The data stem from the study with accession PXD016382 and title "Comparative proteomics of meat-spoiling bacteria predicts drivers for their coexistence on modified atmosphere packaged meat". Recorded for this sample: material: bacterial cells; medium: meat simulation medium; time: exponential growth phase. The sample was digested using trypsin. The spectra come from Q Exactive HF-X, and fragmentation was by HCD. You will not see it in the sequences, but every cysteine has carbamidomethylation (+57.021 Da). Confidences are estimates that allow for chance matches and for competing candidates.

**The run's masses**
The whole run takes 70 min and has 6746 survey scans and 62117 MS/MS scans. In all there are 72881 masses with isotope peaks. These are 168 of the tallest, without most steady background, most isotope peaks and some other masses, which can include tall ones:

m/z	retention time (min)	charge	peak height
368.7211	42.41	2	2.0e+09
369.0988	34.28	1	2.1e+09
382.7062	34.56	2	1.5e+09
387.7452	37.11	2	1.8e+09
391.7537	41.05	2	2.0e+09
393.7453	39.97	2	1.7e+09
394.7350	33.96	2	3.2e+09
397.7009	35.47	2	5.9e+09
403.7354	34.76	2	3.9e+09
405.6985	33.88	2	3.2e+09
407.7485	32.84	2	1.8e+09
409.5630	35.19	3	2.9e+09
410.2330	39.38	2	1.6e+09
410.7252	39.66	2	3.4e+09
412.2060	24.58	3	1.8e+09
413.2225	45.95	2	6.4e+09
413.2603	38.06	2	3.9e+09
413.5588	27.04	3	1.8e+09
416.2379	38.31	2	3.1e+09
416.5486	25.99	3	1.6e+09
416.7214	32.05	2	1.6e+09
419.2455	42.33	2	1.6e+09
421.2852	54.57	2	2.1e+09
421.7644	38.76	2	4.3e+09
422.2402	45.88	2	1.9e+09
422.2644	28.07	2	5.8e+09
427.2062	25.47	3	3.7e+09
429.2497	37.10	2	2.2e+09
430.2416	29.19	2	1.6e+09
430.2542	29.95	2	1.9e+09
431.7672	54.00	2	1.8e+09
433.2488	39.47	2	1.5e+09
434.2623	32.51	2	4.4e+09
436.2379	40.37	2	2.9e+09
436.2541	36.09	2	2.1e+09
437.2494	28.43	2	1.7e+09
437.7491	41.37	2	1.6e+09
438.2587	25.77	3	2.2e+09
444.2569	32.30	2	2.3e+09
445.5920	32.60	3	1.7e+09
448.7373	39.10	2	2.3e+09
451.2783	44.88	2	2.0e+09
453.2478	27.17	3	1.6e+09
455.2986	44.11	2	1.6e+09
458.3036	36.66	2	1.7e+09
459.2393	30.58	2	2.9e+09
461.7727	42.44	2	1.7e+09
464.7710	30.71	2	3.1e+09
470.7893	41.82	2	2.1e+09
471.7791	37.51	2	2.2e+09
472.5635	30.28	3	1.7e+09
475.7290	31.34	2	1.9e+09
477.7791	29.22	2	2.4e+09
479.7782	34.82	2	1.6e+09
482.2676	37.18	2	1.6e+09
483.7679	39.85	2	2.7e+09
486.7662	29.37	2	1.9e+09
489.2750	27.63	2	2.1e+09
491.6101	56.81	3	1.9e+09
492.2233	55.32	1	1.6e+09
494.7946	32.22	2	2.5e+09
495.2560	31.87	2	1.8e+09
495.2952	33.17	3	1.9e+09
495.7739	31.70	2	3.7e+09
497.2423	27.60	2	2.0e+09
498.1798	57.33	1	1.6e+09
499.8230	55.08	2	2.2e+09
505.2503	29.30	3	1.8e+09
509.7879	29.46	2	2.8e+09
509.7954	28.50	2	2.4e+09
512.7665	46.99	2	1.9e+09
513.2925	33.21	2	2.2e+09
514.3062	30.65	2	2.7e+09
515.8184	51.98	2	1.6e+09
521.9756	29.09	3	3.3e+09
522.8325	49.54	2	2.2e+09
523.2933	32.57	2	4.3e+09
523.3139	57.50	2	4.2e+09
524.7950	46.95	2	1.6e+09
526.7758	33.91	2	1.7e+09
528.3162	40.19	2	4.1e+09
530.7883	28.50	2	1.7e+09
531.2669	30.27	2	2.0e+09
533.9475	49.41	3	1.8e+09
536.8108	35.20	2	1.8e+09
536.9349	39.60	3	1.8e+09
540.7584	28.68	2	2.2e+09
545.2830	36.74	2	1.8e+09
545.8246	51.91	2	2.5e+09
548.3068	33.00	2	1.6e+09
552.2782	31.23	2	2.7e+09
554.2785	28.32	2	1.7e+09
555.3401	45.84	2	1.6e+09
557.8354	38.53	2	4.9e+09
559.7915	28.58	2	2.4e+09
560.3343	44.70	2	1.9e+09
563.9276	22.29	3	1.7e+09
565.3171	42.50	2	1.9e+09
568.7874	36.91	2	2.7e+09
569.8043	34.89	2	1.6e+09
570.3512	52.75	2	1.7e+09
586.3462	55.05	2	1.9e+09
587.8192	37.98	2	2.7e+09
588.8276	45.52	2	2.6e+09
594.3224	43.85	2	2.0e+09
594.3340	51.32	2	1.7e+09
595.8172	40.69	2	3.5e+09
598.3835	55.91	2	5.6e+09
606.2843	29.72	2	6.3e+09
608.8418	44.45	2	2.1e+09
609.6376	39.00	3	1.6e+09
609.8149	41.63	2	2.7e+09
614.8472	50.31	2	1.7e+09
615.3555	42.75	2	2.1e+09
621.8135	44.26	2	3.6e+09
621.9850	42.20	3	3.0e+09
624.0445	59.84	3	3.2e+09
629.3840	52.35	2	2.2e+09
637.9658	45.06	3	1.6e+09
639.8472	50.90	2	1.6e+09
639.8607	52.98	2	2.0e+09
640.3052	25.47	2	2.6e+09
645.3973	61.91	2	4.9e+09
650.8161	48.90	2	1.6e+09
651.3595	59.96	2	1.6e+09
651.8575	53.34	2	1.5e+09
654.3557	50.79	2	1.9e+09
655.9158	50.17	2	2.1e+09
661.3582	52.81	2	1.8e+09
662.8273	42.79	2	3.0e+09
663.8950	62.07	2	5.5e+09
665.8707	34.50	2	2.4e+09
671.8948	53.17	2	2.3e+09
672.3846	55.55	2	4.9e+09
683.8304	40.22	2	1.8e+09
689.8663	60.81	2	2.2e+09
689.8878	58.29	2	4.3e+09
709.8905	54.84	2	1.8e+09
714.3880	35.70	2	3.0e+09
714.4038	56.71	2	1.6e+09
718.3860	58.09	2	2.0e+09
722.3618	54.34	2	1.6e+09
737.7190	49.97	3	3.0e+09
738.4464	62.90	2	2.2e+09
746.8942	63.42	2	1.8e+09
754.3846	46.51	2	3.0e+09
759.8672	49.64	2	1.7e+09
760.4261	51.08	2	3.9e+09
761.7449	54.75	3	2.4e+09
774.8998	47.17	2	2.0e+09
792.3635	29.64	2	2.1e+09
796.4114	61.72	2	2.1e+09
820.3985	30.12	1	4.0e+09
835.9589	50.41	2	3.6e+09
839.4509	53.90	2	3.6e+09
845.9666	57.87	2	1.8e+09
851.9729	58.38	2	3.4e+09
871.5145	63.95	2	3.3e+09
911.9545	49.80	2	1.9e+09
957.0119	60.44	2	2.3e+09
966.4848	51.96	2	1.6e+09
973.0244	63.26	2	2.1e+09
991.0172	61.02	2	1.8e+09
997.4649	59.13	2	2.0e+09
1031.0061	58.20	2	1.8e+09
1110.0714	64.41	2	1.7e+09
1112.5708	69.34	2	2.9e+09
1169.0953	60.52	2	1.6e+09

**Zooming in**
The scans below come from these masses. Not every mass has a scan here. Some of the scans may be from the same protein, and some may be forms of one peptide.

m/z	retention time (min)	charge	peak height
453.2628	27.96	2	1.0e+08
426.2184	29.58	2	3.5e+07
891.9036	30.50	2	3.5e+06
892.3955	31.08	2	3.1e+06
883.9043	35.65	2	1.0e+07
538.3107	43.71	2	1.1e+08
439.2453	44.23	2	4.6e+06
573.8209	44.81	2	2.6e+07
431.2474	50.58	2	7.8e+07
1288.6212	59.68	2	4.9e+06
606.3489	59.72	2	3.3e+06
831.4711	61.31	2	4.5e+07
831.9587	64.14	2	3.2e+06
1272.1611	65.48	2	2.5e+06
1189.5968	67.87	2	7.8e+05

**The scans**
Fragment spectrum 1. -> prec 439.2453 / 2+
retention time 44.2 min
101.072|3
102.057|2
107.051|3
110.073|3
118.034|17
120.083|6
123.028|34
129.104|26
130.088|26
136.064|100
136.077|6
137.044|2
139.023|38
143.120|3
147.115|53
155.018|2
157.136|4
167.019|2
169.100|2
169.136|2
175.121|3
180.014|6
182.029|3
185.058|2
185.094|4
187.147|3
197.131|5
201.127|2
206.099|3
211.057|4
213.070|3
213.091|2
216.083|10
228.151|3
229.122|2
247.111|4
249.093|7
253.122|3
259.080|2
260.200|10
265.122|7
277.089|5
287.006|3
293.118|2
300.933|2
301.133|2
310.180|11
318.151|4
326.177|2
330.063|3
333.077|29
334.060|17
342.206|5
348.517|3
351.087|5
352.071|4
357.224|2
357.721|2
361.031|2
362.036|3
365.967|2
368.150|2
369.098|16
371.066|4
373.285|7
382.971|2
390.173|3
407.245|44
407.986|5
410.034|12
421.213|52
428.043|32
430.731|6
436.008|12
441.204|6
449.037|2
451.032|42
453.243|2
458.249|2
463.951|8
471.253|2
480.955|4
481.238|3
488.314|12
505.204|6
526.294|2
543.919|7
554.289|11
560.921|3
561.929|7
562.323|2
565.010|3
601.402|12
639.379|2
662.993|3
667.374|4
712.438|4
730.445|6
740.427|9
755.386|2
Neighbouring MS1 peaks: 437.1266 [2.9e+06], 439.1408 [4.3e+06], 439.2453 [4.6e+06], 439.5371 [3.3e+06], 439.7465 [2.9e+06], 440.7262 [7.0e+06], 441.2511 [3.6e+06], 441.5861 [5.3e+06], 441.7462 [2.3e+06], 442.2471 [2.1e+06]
Best hit: M[Oxidation]ELDLIK
Probability correct: 99%
Protein: Diaminopimelate epimerase (dapF, A0A2R8A198)
Labelled peaks: {"imm(E)": 102.057, "y1-H2O": 129.104, "y1-NH3": 130.088, "y1": 147.115, "b2-CH4SO": 213.091, "a2": 249.093, "b2-H2O": 259.080, "y2": 260.200, "b2": 277.089, "b3-CH4SO": 326.177, "y3": 373.285, "b3": 390.173, "parent-CH4SO 2+": 407.245, "parent-NH3 2+": 430.731, "b4-CH4SO": 441.204, "y4": 488.314, "b4": 505.204, "b5-CH4SO": 554.289, "y5": 601.402, "b6-CH4SO": 667.374, "y6-H2O": 712.438, "y6": 730.445}

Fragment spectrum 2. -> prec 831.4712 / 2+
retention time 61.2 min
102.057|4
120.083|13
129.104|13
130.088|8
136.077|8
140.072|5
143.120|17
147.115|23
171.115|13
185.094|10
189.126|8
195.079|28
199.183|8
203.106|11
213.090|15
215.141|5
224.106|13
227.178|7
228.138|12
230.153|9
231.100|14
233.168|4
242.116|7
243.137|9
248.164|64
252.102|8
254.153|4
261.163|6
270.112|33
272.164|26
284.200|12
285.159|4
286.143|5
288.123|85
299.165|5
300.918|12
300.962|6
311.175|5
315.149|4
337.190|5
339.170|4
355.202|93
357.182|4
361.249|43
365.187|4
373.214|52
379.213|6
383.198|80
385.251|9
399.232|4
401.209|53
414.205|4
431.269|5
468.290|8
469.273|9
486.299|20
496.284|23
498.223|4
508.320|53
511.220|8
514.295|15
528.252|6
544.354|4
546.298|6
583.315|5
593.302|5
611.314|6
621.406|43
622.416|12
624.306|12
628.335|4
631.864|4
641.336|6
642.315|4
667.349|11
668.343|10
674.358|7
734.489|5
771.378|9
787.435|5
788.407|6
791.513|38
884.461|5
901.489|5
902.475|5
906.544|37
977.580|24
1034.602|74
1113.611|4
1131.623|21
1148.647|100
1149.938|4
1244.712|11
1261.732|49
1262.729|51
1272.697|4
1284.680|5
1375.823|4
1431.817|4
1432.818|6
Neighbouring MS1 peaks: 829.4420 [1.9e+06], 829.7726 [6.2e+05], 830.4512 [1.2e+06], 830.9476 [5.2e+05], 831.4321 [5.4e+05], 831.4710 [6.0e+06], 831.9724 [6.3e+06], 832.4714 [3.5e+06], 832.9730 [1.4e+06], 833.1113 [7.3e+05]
Best hit: ETGLLNGADGILFITK
Probability correct: 99%
Protein: Diaminopimelate epimerase (dapF, A0A2R8A198)
Labelled peaks: {"a1": 102.057, "imm(F)": 120.083, "y1-H2O": 129.104, "y1-NH3": 130.088, "internal GL-CO": 143.120, "y1": 147.115, "internal GL": 171.115, "internal LL-CO": 199.183, "a2": 203.106, "b2-H2O": 213.090, "internal IT": 215.141, "internal LL": 227.178, "internal LN": 228.138, "y2-H2O": 230.153, "b2": 231.100, "internal LF-CO": 233.168, "y2": 248.164, "internal TGL-H2O": 254.153, "internal LF": 261.163, "b3-H2O": 270.112, "internal TGL": 272.164, "internal GLL": 284.200, "internal LNG": 285.159, "internal DGI": 286.143, "b3": 288.123, "internal ADGI": 357.182, "y3": 361.249, "a4": 373.214, "b4-H2O": 383.198, "internal TGLL": 385.251, "internal DGIL": 399.232, "b4": 401.209, "internal GILF": 431.269, "a5": 486.299, "b5-H2O": 496.284, "y4": 508.320, "b5": 514.295, "b6-NH3": 611.314, "y5": 621.406, "b6": 628.335, "b7-H2O": 667.349, "y6": 734.489, "y7": 791.513, "y8": 906.544, "y9": 977.580, "y10": 1034.602, "y11-NH3": 1131.623, "y11": 1148.647, "y12-NH3": 1244.712, "y12": 1261.732, "y12 M+1": 1262.729}

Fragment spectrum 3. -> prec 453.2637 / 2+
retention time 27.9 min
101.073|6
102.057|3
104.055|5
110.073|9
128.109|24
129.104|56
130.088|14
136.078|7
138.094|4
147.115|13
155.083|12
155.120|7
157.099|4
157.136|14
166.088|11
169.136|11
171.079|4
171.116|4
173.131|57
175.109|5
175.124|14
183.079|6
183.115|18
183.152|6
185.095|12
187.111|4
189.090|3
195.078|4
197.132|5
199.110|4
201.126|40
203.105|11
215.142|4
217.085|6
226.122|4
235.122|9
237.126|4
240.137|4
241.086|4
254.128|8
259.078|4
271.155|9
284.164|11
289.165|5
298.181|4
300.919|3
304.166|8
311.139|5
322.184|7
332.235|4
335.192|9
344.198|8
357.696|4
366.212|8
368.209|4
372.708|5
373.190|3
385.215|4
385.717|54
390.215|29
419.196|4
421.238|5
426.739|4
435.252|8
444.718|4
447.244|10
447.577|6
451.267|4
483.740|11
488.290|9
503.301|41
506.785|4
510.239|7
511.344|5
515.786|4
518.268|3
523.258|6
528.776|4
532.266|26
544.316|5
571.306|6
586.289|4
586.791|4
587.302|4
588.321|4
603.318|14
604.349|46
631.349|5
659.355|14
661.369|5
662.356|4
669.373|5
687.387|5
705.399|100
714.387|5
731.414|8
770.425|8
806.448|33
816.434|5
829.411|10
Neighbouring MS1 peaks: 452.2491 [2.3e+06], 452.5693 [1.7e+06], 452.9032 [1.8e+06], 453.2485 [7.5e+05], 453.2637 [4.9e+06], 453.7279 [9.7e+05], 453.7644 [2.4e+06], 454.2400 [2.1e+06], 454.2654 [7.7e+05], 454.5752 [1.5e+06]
Best hit: VTTTLTNR
Probability correct: 99%
Protein: Diaminopimelate epimerase (dapF, A0A2R8A198)
Labelled peaks: {"a2": 173.131, "y1": 175.124, "b2-H2O": 183.115, "b2": 201.126, "y2-H2O": 271.155, "b3-H2O": 284.164, "y2": 289.165, "y6-H2O 2+": 344.198, "y3-NH3": 373.190, "b4-H2O": 385.215, "y3": 390.215, "y4": 503.301, "y5": 604.349, "y6-H2O": 687.387, "y6": 705.399, "y7": 806.448}

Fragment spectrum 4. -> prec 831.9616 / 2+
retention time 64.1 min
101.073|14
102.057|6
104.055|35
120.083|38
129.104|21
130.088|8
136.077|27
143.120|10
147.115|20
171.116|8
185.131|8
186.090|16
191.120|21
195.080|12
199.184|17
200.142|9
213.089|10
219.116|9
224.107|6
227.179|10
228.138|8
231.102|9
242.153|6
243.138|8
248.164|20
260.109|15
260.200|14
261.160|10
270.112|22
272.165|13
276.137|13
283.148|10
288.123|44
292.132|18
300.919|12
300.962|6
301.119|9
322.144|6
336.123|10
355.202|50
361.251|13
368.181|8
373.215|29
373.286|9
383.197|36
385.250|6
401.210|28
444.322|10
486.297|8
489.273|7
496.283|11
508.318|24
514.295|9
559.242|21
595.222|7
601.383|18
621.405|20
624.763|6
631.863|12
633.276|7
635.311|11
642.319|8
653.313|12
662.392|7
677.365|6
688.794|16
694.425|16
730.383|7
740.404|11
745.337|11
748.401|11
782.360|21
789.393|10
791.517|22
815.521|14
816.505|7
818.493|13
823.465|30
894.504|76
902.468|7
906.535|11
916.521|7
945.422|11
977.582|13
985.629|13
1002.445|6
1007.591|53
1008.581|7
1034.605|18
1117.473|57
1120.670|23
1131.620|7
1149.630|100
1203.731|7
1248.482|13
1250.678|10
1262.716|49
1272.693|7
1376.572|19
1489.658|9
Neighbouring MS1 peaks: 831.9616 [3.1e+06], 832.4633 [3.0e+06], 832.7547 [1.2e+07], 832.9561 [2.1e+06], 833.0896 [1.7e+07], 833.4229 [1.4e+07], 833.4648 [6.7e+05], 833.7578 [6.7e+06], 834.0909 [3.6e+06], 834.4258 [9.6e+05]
Relative to scan 2, the neutral mass is about 0.98 Da heavier. Recurring here: that scan's y2, y3, y4, y5, y7, y8, y9 and y10. Shifted by that mass: scan 2's y11 to 1149.630, y12 to 1262.716.
Best hit: ETGLLN[Deamidated]GADGILFITK
Probability correct: 99%
Protein: Diaminopimelate epimerase (dapF, A0A2R8A198)
Labelled peaks: {"a1": 102.057, "imm(F)": 120.083, "y1-H2O": 129.104, "y1-NH3": 130.088, "y1": 147.115, "b2-H2O": 213.089, "b2": 231.102, "y2": 248.164, "b3-H2O": 270.112, "internal TGL": 272.165, "b3": 288.123, "internal GADG": 301.119, "y3": 361.251, "a4": 373.215, "b4-H2O": 383.197, "internal TGLL": 385.250, "b4": 401.210, "a5": 486.297, "b5-H2O": 496.283, "y4": 508.318, "b5": 514.295, "y5": 621.405, "y12 2+": 631.863, "y7": 791.517, "y8": 906.535, "y9": 977.582, "y10": 1034.605, "y11-H2O": 1131.620, "y11": 1149.630, "y12": 1262.716}

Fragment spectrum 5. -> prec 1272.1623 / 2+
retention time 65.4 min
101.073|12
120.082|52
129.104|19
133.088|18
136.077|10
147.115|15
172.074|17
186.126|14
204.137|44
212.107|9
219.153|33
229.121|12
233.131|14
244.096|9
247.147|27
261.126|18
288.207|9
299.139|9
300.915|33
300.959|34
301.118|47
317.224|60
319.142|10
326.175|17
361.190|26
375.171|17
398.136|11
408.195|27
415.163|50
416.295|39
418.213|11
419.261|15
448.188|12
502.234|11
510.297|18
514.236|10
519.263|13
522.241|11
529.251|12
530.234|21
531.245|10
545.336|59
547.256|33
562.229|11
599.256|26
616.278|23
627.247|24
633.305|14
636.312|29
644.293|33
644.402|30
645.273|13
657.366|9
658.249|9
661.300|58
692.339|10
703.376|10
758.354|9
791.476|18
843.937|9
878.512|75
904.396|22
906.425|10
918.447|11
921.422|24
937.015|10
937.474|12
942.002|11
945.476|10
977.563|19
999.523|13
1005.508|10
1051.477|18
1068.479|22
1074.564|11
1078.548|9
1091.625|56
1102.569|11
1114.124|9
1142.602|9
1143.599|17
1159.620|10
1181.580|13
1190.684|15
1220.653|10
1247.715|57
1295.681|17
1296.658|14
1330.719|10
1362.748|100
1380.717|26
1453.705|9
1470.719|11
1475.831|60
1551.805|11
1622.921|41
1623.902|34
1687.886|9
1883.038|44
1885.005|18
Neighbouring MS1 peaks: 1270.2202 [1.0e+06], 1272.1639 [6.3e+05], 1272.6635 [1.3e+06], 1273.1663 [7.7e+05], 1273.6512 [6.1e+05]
Best hit: FVNGENPYFIDGVNVSFVEVLGK
Probability correct: 99%
Protein: Diaminopimelate epimerase (dapF, A0A2R8A198)
Labelled peaks: {"imm(F)": 120.082, "y1-H2O": 129.104, "imm(Y)": 136.077, "y1": 147.115, "internal NG": 172.074, "y2-H2O": 186.126, "y2": 204.137, "internal NP": 212.107, "a2": 219.153, "internal ID": 229.121, "internal PY-CO": 233.131, "internal EN": 244.096, "b2": 247.147, "internal PY": 261.126, "internal NGE": 301.118, "y3": 317.224, "b3": 361.190, "internal NPY": 375.171, "internal PYF": 408.195, "internal NGEN": 415.163, "y4": 416.295, "b4": 418.213, "a5": 519.263, "internal NPYF": 522.241, "b5-H2O": 529.251, "b5-NH3": 530.234, "y5": 545.336, "b5": 547.256, "a6": 633.305, "internal PYFID": 636.312, "y6": 644.402, "b6": 661.300, "b7": 758.354, "y7": 791.476, "y8": 878.512, "b8-NH3": 904.396, "b8": 921.422, "y17 2+": 942.002, "y9": 977.563, "b9-NH3": 1051.477, "b9": 1068.479, "y10": 1091.625, "b10": 1181.580, "y11": 1190.684, "y12": 1247.715, "y13": 1362.748, "y14": 1475.831, "y15": 1622.921, "y17": 1883.038}

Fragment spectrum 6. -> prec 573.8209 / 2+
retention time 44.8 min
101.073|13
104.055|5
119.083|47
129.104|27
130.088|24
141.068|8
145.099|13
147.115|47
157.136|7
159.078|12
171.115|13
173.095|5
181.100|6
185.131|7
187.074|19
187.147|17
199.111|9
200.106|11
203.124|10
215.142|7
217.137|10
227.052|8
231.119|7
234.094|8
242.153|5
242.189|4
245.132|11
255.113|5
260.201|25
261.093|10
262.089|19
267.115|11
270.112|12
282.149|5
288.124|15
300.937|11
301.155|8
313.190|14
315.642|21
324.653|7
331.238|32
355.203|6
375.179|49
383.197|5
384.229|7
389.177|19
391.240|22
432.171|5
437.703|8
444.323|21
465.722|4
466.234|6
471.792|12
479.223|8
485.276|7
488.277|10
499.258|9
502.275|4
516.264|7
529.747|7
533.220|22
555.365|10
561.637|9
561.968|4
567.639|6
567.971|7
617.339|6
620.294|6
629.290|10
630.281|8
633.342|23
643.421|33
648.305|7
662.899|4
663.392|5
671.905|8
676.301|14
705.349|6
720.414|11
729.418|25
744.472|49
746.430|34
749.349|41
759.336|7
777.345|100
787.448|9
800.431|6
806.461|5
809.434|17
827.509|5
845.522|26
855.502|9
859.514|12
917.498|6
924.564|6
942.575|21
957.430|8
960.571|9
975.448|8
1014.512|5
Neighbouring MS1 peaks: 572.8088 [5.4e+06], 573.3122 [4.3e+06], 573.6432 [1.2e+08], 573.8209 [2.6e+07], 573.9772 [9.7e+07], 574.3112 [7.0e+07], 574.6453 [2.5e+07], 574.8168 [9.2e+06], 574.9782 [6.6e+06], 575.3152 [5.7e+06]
Best hit: GETLINQPFK
Probability correct: 99%
Protein: Diaminopimelate epimerase (dapF, A0A2R8A198)
Labelled peaks: {"imm(Q)": 101.073, "y1-H2O": 129.104, "y1-NH3": 130.088, "y1": 147.115, "a2": 159.078, "b2": 187.074, "b3-H2O": 270.112, "b3": 288.124, "b4-H2O": 383.197, "y3": 391.240, "y4-NH3": 502.275, "y5": 633.342, "y6": 746.430, "y7": 859.514, "y8": 960.571}

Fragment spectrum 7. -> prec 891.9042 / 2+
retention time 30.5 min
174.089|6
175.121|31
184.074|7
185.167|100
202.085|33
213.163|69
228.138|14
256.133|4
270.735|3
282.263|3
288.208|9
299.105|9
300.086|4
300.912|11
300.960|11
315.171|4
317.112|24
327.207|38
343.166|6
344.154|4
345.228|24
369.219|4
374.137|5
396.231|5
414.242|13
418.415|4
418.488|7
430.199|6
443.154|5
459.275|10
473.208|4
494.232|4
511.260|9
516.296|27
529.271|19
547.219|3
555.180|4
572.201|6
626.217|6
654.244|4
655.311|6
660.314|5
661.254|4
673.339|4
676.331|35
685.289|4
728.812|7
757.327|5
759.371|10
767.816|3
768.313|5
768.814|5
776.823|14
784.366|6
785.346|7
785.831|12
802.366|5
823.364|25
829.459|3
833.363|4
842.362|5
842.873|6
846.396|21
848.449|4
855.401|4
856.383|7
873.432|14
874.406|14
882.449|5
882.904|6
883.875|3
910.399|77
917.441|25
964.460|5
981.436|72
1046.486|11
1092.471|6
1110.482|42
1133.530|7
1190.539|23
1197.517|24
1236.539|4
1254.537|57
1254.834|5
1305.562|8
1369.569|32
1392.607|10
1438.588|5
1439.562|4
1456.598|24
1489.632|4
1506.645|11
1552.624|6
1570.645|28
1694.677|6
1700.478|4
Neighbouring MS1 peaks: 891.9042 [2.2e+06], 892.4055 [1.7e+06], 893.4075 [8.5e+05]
Best hit: VINSDGSEASM[Oxidation]CGNGLR
Probability correct: 99%
Protein: Diaminopimelate epimerase (dapF, A0A2R8A198)
Labelled peaks: {"internal NS-CO": 174.089, "y1": 175.121, "internal NS-H2O": 184.074, "a2": 185.167, "internal NS": 202.085, "b2": 213.163, "internal IN": 228.138, "y2": 288.208, "internal NSD-H2O": 299.105, "internal INS": 315.171, "internal NSD": 317.112, "b3": 327.207, "y3": 345.228, "internal NSDG": 374.137, "b4-H2O": 396.231, "b4": 414.242, "internal INSD": 430.199, "y4": 459.275, "b5-H2O": 511.260, "y5": 516.296, "b5": 529.271, "b7-H2O": 655.311, "y6": 676.331, "y13 2+": 685.289, "y14 2+": 728.812, "y7-CH4SO": 759.371, "y15-H2O 2+": 776.823, "b8-H2O": 784.366, "b8-NH3": 785.346, "y15 2+": 785.831, "b8": 802.366, "y7": 823.364, "y16-H2O 2+": 833.363, "y16 2+": 842.362, "y8-CH4SO": 846.396, "b9-H2O": 855.401, "b9-NH3": 856.383, "parent-H2O 2+": 882.904, "y8": 910.399, "y9-CH4SO": 917.441, "y9": 981.436, "y10-CH4SO": 1046.486, "y10-H2O": 1092.471, "y10": 1110.482, "y12-CH4SO": 1190.539, "y11": 1197.517, "y12-H2O": 1236.539, "y12": 1254.537, "y13-CH4SO": 1305.562, "y13": 1369.569, "y14-CH4SO": 1392.607, "y14-H2O": 1438.588, "y14-NH3": 1439.562, "y14": 1456.598, "y15-CH4SO": 1506.645, "y15-H2O": 1552.624, "y15": 1570.645}

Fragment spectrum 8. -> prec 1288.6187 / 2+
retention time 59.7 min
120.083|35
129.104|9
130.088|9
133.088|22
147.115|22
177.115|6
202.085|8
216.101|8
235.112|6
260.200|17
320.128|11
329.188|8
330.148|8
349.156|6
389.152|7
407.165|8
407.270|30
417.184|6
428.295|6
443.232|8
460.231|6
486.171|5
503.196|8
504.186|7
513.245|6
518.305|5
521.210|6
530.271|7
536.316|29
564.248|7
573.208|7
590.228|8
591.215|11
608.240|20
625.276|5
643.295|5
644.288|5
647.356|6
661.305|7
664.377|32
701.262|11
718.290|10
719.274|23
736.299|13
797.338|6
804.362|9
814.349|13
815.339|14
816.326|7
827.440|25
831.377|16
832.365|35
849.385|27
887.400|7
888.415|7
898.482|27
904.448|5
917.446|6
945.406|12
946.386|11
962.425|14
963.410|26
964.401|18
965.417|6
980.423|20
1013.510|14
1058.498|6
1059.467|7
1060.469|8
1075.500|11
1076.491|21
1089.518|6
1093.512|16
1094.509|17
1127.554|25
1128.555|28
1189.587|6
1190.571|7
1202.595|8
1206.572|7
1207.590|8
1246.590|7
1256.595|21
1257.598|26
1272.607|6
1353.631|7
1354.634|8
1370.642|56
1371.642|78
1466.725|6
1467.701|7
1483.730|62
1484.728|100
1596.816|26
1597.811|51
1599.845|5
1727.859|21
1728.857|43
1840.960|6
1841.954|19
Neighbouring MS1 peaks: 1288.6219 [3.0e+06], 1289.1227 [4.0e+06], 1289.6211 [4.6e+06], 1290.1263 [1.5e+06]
Best hit: GDFSNSQLMILNENDAYQEFIK
Probability correct: 99%
Protein: Diaminopimelate epimerase (dapF, A0A2R8A198)
Labelled peaks: {"imm(F)": 120.083, "y1-H2O": 129.104, "y1-NH3": 130.088, "y1": 147.115, "internal SN": 202.085, "internal SQ": 216.101, "internal FS": 235.112, "y2": 260.200, "b3": 320.128, "internal SQL": 329.188, "internal NSQ": 330.148, "internal FSN": 349.156, "b4-H2O": 389.152, "b4": 407.165, "y3": 407.270, "internal NSQL": 443.232, "internal SQLM": 460.231, "b5-H2O": 503.196, "y4-H2O": 518.305, "b5": 521.210, "y4": 536.316, "b6-H2O": 590.228, "b6-NH3": 591.215, "b6": 608.240, "y5": 664.377, "b7-H2O": 718.290, "b7-NH3": 719.274, "b7": 736.299, "y6": 827.440, "b8-H2O": 831.377, "b8-NH3": 832.365, "b8": 849.385, "y7": 898.482, "b9-H2O": 962.425, "b9-NH3": 963.410, "b9": 980.423, "y8": 1013.510, "b10-H2O": 1075.500, "b10-NH3": 1076.491, "b10": 1093.512, "b10 M+1": 1094.509, "y9": 1127.554, "y9 M+1": 1128.555, "y20 2+": 1202.595, "y10": 1256.595, "y10 M+1": 1257.598, "y11": 1370.642, "y11 M+1": 1371.642, "y12": 1483.730, "y12 M+1": 1484.728, "y13": 1596.816, "y14": 1727.859, "y14 M+1": 1728.857}

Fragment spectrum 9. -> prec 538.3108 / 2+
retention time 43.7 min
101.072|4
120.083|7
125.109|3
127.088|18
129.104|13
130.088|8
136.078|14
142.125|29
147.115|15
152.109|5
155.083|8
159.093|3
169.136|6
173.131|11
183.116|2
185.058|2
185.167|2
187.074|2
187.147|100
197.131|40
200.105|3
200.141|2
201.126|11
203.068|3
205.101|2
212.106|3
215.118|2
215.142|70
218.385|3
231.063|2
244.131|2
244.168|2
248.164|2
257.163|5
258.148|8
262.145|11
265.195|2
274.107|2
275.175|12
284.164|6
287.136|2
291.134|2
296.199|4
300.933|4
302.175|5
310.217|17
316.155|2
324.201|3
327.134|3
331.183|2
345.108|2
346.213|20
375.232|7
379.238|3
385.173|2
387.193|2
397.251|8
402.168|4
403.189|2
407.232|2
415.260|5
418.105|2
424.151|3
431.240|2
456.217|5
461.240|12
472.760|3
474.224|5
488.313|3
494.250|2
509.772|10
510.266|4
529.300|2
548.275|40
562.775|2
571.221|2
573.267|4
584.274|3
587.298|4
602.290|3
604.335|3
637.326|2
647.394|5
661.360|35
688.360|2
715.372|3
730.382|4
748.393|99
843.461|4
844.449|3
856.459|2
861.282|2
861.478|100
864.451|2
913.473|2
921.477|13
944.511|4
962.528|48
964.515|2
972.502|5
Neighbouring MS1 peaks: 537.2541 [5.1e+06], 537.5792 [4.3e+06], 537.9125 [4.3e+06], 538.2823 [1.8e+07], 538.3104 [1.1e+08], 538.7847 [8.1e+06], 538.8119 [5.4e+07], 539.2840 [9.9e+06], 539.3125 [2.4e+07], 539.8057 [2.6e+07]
Best hit: ITLSLSDAQK
Probability correct: 99%
Protein: Diaminopimelate epimerase (dapF, A0A2R8A198)
Labelled peaks: {"imm(Q)": 101.072, "y1-H2O": 129.104, "y1-NH3": 130.088, "y1": 147.115, "internal LS-CO": 173.131, "internal LS-H2O": 183.116, "internal SD-H2O": 185.058, "internal DA": 187.074, "a2": 187.147, "b2-H2O": 197.131, "internal AQ": 200.105, "internal LS": 201.126, "internal SD": 203.068, "b2": 215.142, "y2-H2O": 257.163, "y2-NH3": 258.148, "internal SDA": 274.107, "y2": 275.175, "internal TLS-H2O": 284.164, "internal TLS": 302.175, "b3-H2O": 310.217, "internal LSD": 316.155, "y6 2+": 331.183, "y3": 346.213, "internal LSDA": 387.193, "b4-H2O": 397.251, "internal SDAQ": 402.168, "internal SLSD": 403.189, "b4": 415.260, "y8 2+": 431.240, "y4": 461.240, "y9-H2O 2+": 472.760, "parent-H2O 2+": 529.300, "y5": 548.275, "y6": 661.360, "y7-H2O": 730.382, "y7": 748.393, "y8-H2O": 843.461, "y8-NH3": 844.449, "y8": 861.478, "y9-H2O": 944.511, "y9": 962.528}
Further peaks fit a co-eluting peptide: GPGDNFIIDK (2+), giving b2 155.083, b3 212.106, y2 262.145, b4 327.134, y4 488.313, y7 864.451, y8 921.477

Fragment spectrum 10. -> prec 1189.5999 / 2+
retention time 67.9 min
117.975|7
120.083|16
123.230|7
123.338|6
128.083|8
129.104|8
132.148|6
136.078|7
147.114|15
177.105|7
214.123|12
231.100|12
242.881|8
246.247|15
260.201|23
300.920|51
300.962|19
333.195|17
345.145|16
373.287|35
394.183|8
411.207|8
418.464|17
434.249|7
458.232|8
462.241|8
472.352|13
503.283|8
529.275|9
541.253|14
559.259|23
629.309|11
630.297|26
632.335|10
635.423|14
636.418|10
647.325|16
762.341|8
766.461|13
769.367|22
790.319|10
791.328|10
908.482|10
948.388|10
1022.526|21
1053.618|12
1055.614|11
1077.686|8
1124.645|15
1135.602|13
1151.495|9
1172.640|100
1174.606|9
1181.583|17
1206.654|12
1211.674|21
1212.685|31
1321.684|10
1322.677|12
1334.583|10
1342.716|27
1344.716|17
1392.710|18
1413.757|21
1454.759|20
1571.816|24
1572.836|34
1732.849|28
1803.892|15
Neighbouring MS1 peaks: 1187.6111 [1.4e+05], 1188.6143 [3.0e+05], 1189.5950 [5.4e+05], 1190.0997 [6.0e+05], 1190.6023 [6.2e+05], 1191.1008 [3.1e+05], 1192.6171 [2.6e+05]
Best hit: GVGFTNACGTAMSASSLMYVLLK
Probability correct: 99%
Protein: Diaminopimelate epimerase (dapF, A0A2R8A198)
Labelled peaks: {"imm(F)": 120.083, "a2": 129.104, "imm(Y)": 136.078, "y1": 147.114, "b3": 214.123, "y2": 260.201, "y3": 373.287, "internal MYV": 394.183, "b5": 462.241, "y4": 472.352, "b6-NH3": 559.259, "b7-H2O": 629.309, "b7-NH3": 630.297, "y5": 635.423, "b7": 647.325, "y6": 766.461, "b8-NH3": 790.319, "b10-NH3": 948.388, "y9": 1053.618, "y10": 1124.645, "y11": 1211.674, "y11 M+1": 1212.685, "y12": 1342.716, "y13": 1413.757, "y15": 1571.816}

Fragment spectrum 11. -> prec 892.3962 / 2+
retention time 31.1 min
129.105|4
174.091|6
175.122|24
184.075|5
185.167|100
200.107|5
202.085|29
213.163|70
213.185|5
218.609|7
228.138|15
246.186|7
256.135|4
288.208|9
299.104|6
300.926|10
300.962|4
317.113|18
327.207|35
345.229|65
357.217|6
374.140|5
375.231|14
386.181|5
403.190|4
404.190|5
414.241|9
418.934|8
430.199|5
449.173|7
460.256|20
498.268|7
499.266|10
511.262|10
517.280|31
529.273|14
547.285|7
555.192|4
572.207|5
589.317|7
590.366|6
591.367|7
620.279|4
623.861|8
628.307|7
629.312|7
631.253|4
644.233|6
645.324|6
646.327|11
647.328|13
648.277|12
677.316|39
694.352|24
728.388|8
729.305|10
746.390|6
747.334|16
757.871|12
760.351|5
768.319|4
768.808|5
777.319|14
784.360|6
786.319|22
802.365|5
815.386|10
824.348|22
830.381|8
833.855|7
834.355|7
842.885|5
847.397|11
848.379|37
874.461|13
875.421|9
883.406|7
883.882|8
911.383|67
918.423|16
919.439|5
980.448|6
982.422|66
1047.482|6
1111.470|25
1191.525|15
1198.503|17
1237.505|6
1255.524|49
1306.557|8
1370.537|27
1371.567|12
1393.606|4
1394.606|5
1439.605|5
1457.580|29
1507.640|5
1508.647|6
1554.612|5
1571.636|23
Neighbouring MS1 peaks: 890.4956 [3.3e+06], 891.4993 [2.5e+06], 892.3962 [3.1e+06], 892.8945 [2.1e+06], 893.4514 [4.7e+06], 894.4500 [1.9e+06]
Relative to scan 7, this peptide measures about 0.98 Da heavier. Recurring here: scan 7's b2, b3, b4, b5, b8, y1, y2 and y3. Shifted by that mass: that scan's y4 to 460.256, y5 to 517.280, y6 to 677.316, y7 to 824.348, y8 to 911.383.
Best hit: VINSDGSEASM[Oxidation]CGN[Deamidated]GLR
Probability correct: 99%
Protein: Diaminopimelate epimerase (dapF, A0A2R8A198)
Labelled peaks: {"internal NS-CO": 174.091, "y1": 175.122, "internal NS-H2O": 184.075, "a2": 185.167, "internal NS": 202.085, "b2": 213.163, "internal IN": 228.138, "y2": 288.208, "internal NSD-H2O": 299.104, "internal NSD": 317.113, "b3": 327.207, "y3": 345.229, "b4": 414.241, "internal INSD": 430.199, "y4": 460.256, "b5-H2O": 511.262, "y5": 517.280, "b5": 529.273, "y6": 677.316, "y14 2+": 729.305, "y7-CH4SO": 760.351, "y15-H2O 2+": 777.319, "b8-H2O": 784.360, "y15 2+": 786.319, "b8": 802.365, "y7": 824.348, "y16-H2O 2+": 833.855, "y16-NH3 2+": 834.355, "parent-NH3 2+": 883.882, "y8": 911.383, "y9-CH4SO": 918.423, "y9": 982.422, "y10": 1111.470, "y12-CH4SO": 1191.525, "y11": 1198.503, "y12-H2O": 1237.505, "y12": 1255.524, "y13-CH4SO": 1306.557, "y13": 1370.537, "y14": 1457.580, "y15-NH3": 1554.612, "y15": 1571.636}

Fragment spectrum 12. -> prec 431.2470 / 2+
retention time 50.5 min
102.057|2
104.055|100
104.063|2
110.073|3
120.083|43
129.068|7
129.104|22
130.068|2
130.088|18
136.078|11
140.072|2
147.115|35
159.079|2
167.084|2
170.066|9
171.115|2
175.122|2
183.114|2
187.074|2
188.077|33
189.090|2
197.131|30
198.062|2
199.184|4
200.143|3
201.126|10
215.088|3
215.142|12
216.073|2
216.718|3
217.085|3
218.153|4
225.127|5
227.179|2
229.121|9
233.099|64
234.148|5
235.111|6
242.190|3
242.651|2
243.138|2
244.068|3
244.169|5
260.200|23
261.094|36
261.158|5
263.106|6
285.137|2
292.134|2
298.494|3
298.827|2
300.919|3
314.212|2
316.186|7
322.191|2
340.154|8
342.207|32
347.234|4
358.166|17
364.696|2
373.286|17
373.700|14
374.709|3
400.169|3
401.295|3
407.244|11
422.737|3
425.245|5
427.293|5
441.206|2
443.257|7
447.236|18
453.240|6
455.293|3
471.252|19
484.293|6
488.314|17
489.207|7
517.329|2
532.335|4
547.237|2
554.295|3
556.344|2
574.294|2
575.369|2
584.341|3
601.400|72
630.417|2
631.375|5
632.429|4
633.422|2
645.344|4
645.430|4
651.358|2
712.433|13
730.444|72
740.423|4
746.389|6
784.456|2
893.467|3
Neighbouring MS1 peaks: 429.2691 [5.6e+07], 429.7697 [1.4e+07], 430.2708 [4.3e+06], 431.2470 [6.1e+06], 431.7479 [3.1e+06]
Against scan 1, the neutral mass is about 16.00 Da lighter. Recurring here: that scan's y1, y2, y3, y4, y5 and y6. Shifted by that mass: scan 1's b2 to 261.094, b4 to 489.207.
Best hit: MELDLIK
Probability correct: 99%
Protein: Diaminopimelate epimerase (dapF, A0A2R8A198)
Labelled peaks: {"imm(E)": 102.057, "imm(M)": 104.055, "y1-H2O": 129.104, "y1-NH3": 130.088, "y1": 147.115, "internal LI-CO": 199.184, "internal LD-CO": 201.126, "internal EL-CO": 215.142, "internal EL-H2O": 225.127, "internal LI": 227.179, "internal LD": 229.121, "a2": 233.099, "y2-H2O": 242.190, "internal EL": 243.138, "y2": 260.200, "b2": 261.094, "internal ELD-H2O": 340.154, "internal LDL": 342.207, "internal ELD": 358.166, "y3": 373.286, "parent-NH3 2+": 422.737, "internal LDLI": 455.293, "internal ELDL": 471.252, "y4": 488.314, "b4": 489.207, "y5": 601.400, "y6-H2O": 712.433, "y6": 730.444}

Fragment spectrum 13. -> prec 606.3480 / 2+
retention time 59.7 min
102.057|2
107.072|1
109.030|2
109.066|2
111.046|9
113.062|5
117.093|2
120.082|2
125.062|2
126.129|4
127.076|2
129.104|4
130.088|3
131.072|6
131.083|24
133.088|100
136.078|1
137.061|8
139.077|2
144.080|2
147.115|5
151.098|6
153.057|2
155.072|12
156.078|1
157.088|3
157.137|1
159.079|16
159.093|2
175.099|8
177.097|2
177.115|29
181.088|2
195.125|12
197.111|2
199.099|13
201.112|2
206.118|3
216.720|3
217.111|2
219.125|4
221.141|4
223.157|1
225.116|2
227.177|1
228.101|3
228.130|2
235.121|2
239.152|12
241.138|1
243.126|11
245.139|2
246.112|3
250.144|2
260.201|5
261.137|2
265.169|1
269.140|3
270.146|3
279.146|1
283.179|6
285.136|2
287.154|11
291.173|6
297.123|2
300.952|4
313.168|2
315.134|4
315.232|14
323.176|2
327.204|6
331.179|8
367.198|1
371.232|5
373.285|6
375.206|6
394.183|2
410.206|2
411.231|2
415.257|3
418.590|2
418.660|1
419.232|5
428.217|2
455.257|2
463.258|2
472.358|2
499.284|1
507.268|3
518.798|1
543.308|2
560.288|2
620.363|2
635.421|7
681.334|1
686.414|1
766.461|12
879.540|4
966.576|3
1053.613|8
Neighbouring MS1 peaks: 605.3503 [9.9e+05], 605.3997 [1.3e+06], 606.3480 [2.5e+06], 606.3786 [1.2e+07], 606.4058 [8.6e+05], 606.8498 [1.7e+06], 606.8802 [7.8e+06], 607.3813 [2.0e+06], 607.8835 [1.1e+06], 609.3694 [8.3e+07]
Relative to scan 10, the neutral mass is about 1166.50 Da lighter. Shared peaks include that scan's y1, y2, y3, y4, y5, y6 and y9.
Best hit: SASSLMYVLLK
Probability correct: 99%
Protein: Diaminopimelate epimerase (dapF, A0A2R8A198)
Labelled peaks: {"y1-H2O": 129.104, "y1-NH3": 130.088, "a2": 131.083, "imm(Y)": 136.078, "y1": 147.115, "b2": 159.079, "b3-H2O": 228.101, "b3": 246.112, "y2": 260.201, "b4-H2O": 315.134, "y3": 373.285, "internal MYV": 394.183, "b5-H2O": 428.217, "y4": 472.358, "internal LMYV": 507.268, "y9-NH3 2+": 518.798, "y5": 635.421, "y6": 766.461, "y7": 879.540, "y8": 966.576, "y9": 1053.613}

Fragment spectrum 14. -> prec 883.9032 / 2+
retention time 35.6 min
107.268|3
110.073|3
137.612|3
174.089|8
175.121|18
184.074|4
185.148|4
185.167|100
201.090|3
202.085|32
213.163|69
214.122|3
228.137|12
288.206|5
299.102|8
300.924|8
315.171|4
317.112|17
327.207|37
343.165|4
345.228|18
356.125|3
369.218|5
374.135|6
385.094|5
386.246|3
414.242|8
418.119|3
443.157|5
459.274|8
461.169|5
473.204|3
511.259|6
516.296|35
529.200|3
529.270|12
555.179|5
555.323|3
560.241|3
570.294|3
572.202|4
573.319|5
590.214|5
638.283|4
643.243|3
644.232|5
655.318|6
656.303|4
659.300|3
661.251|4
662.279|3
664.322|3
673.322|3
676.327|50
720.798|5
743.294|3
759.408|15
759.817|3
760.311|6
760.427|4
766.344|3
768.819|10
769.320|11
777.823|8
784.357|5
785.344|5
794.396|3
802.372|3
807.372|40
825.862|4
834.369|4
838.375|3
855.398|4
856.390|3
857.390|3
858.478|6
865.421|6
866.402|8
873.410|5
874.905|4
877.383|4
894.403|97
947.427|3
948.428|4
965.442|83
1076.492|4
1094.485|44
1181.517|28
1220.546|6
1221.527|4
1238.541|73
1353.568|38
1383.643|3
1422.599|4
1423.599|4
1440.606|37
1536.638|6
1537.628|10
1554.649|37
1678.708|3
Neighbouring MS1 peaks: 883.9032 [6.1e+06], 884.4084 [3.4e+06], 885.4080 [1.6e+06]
Against scan 7, this peptide measures about 16.00 Da lighter. Recurring here: scan 7's b5, b8, y1, y2, y3, y4, y5 and y6. Moved by the same mass: scan 7's y7 to 807.372, y8 to 894.403, y9 to 965.442, y10 to 1094.485, y11 to 1181.517.
Best hit: VINSDGSEASMCGNGLR
Probability correct: 99%
Protein: Diaminopimelate epimerase (dapF, A0A2R8A198)
Labelled peaks: {"internal NS-CO": 174.089, "y1": 175.121, "internal NS-H2O": 184.074, "a2": 185.167, "internal EA": 201.090, "internal NS": 202.085, "b2": 213.163, "internal IN": 228.137, "y2": 288.206, "internal NSD-H2O": 299.102, "internal INS": 315.171, "internal NSD": 317.112, "b3": 327.207, "y3": 345.228, "internal NSDG": 374.135, "a4": 386.246, "b4": 414.242, "y4": 459.274, "b5-H2O": 511.259, "y5": 516.296, "b5": 529.270, "b7-H2O": 655.318, "b7-NH3": 656.303, "y6-NH3": 659.300, "b7": 673.322, "y6": 676.327, "y14 2+": 720.798, "y15-H2O 2+": 768.819, "y15-NH3 2+": 769.320, "y15 2+": 777.823, "b8-H2O": 784.357, "b8-NH3": 785.344, "b8": 802.372, "y7": 807.372, "y16-NH3 2+": 825.862, "y16 2+": 834.369, "b9-H2O": 855.398, "b9": 873.410, "parent-H2O 2+": 874.905, "y8-NH3": 877.383, "y8": 894.403, "y9-H2O": 947.427, "y9": 965.442, "y10": 1094.485, "y11": 1181.517, "y12": 1238.541, "y13": 1353.568, "y14-H2O": 1422.599, "y14-H2O M+1": 1423.599, "y14": 1440.606, "y15-H2O": 1536.638, "y15-NH3": 1537.628, "y15": 1554.649}

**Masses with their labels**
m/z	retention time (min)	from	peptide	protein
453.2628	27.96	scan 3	VTTTLTNR	dapF
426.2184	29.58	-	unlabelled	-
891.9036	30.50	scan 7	VINSDGSEASM[Oxidation]CGNGLR	dapF
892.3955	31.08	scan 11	VINSDGSEASM[Oxidation]CGN[Deamidated]GLR	dapF
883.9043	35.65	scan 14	VINSDGSEASMCGNGLR	dapF
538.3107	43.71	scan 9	ITLSLSDAQK	dapF
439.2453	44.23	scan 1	M[Oxidation]ELDLIK	dapF
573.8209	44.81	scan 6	GETLINQPFK	dapF
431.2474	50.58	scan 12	MELDLIK	dapF
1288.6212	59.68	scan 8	GDFSNSQLMILNENDAYQEFIK	dapF
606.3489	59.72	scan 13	SASSLMYVLLK	dapF
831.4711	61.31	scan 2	ETGLLNGADGILFITK	dapF
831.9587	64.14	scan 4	ETGLLN[Deamidated]GADGILFITK	dapF
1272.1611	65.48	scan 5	FVNGENPYFIDGVNVSFVEVLGK	dapF
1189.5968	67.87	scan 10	GVGFTNACGTAMSASSLMYVLLK	dapF

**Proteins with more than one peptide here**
- Scans 1, 2, 3, 4, 5, 6, 7, 8, 9, 10, 11, 12, 13 and 14: 10 peptides of Diaminopimelate epimerase (dapF, A0A2R8A198). These scans cover residues 1-7, 35-58, 70-86, 145-154, 192-214, 225-247 and 290-321 of its 330 residues.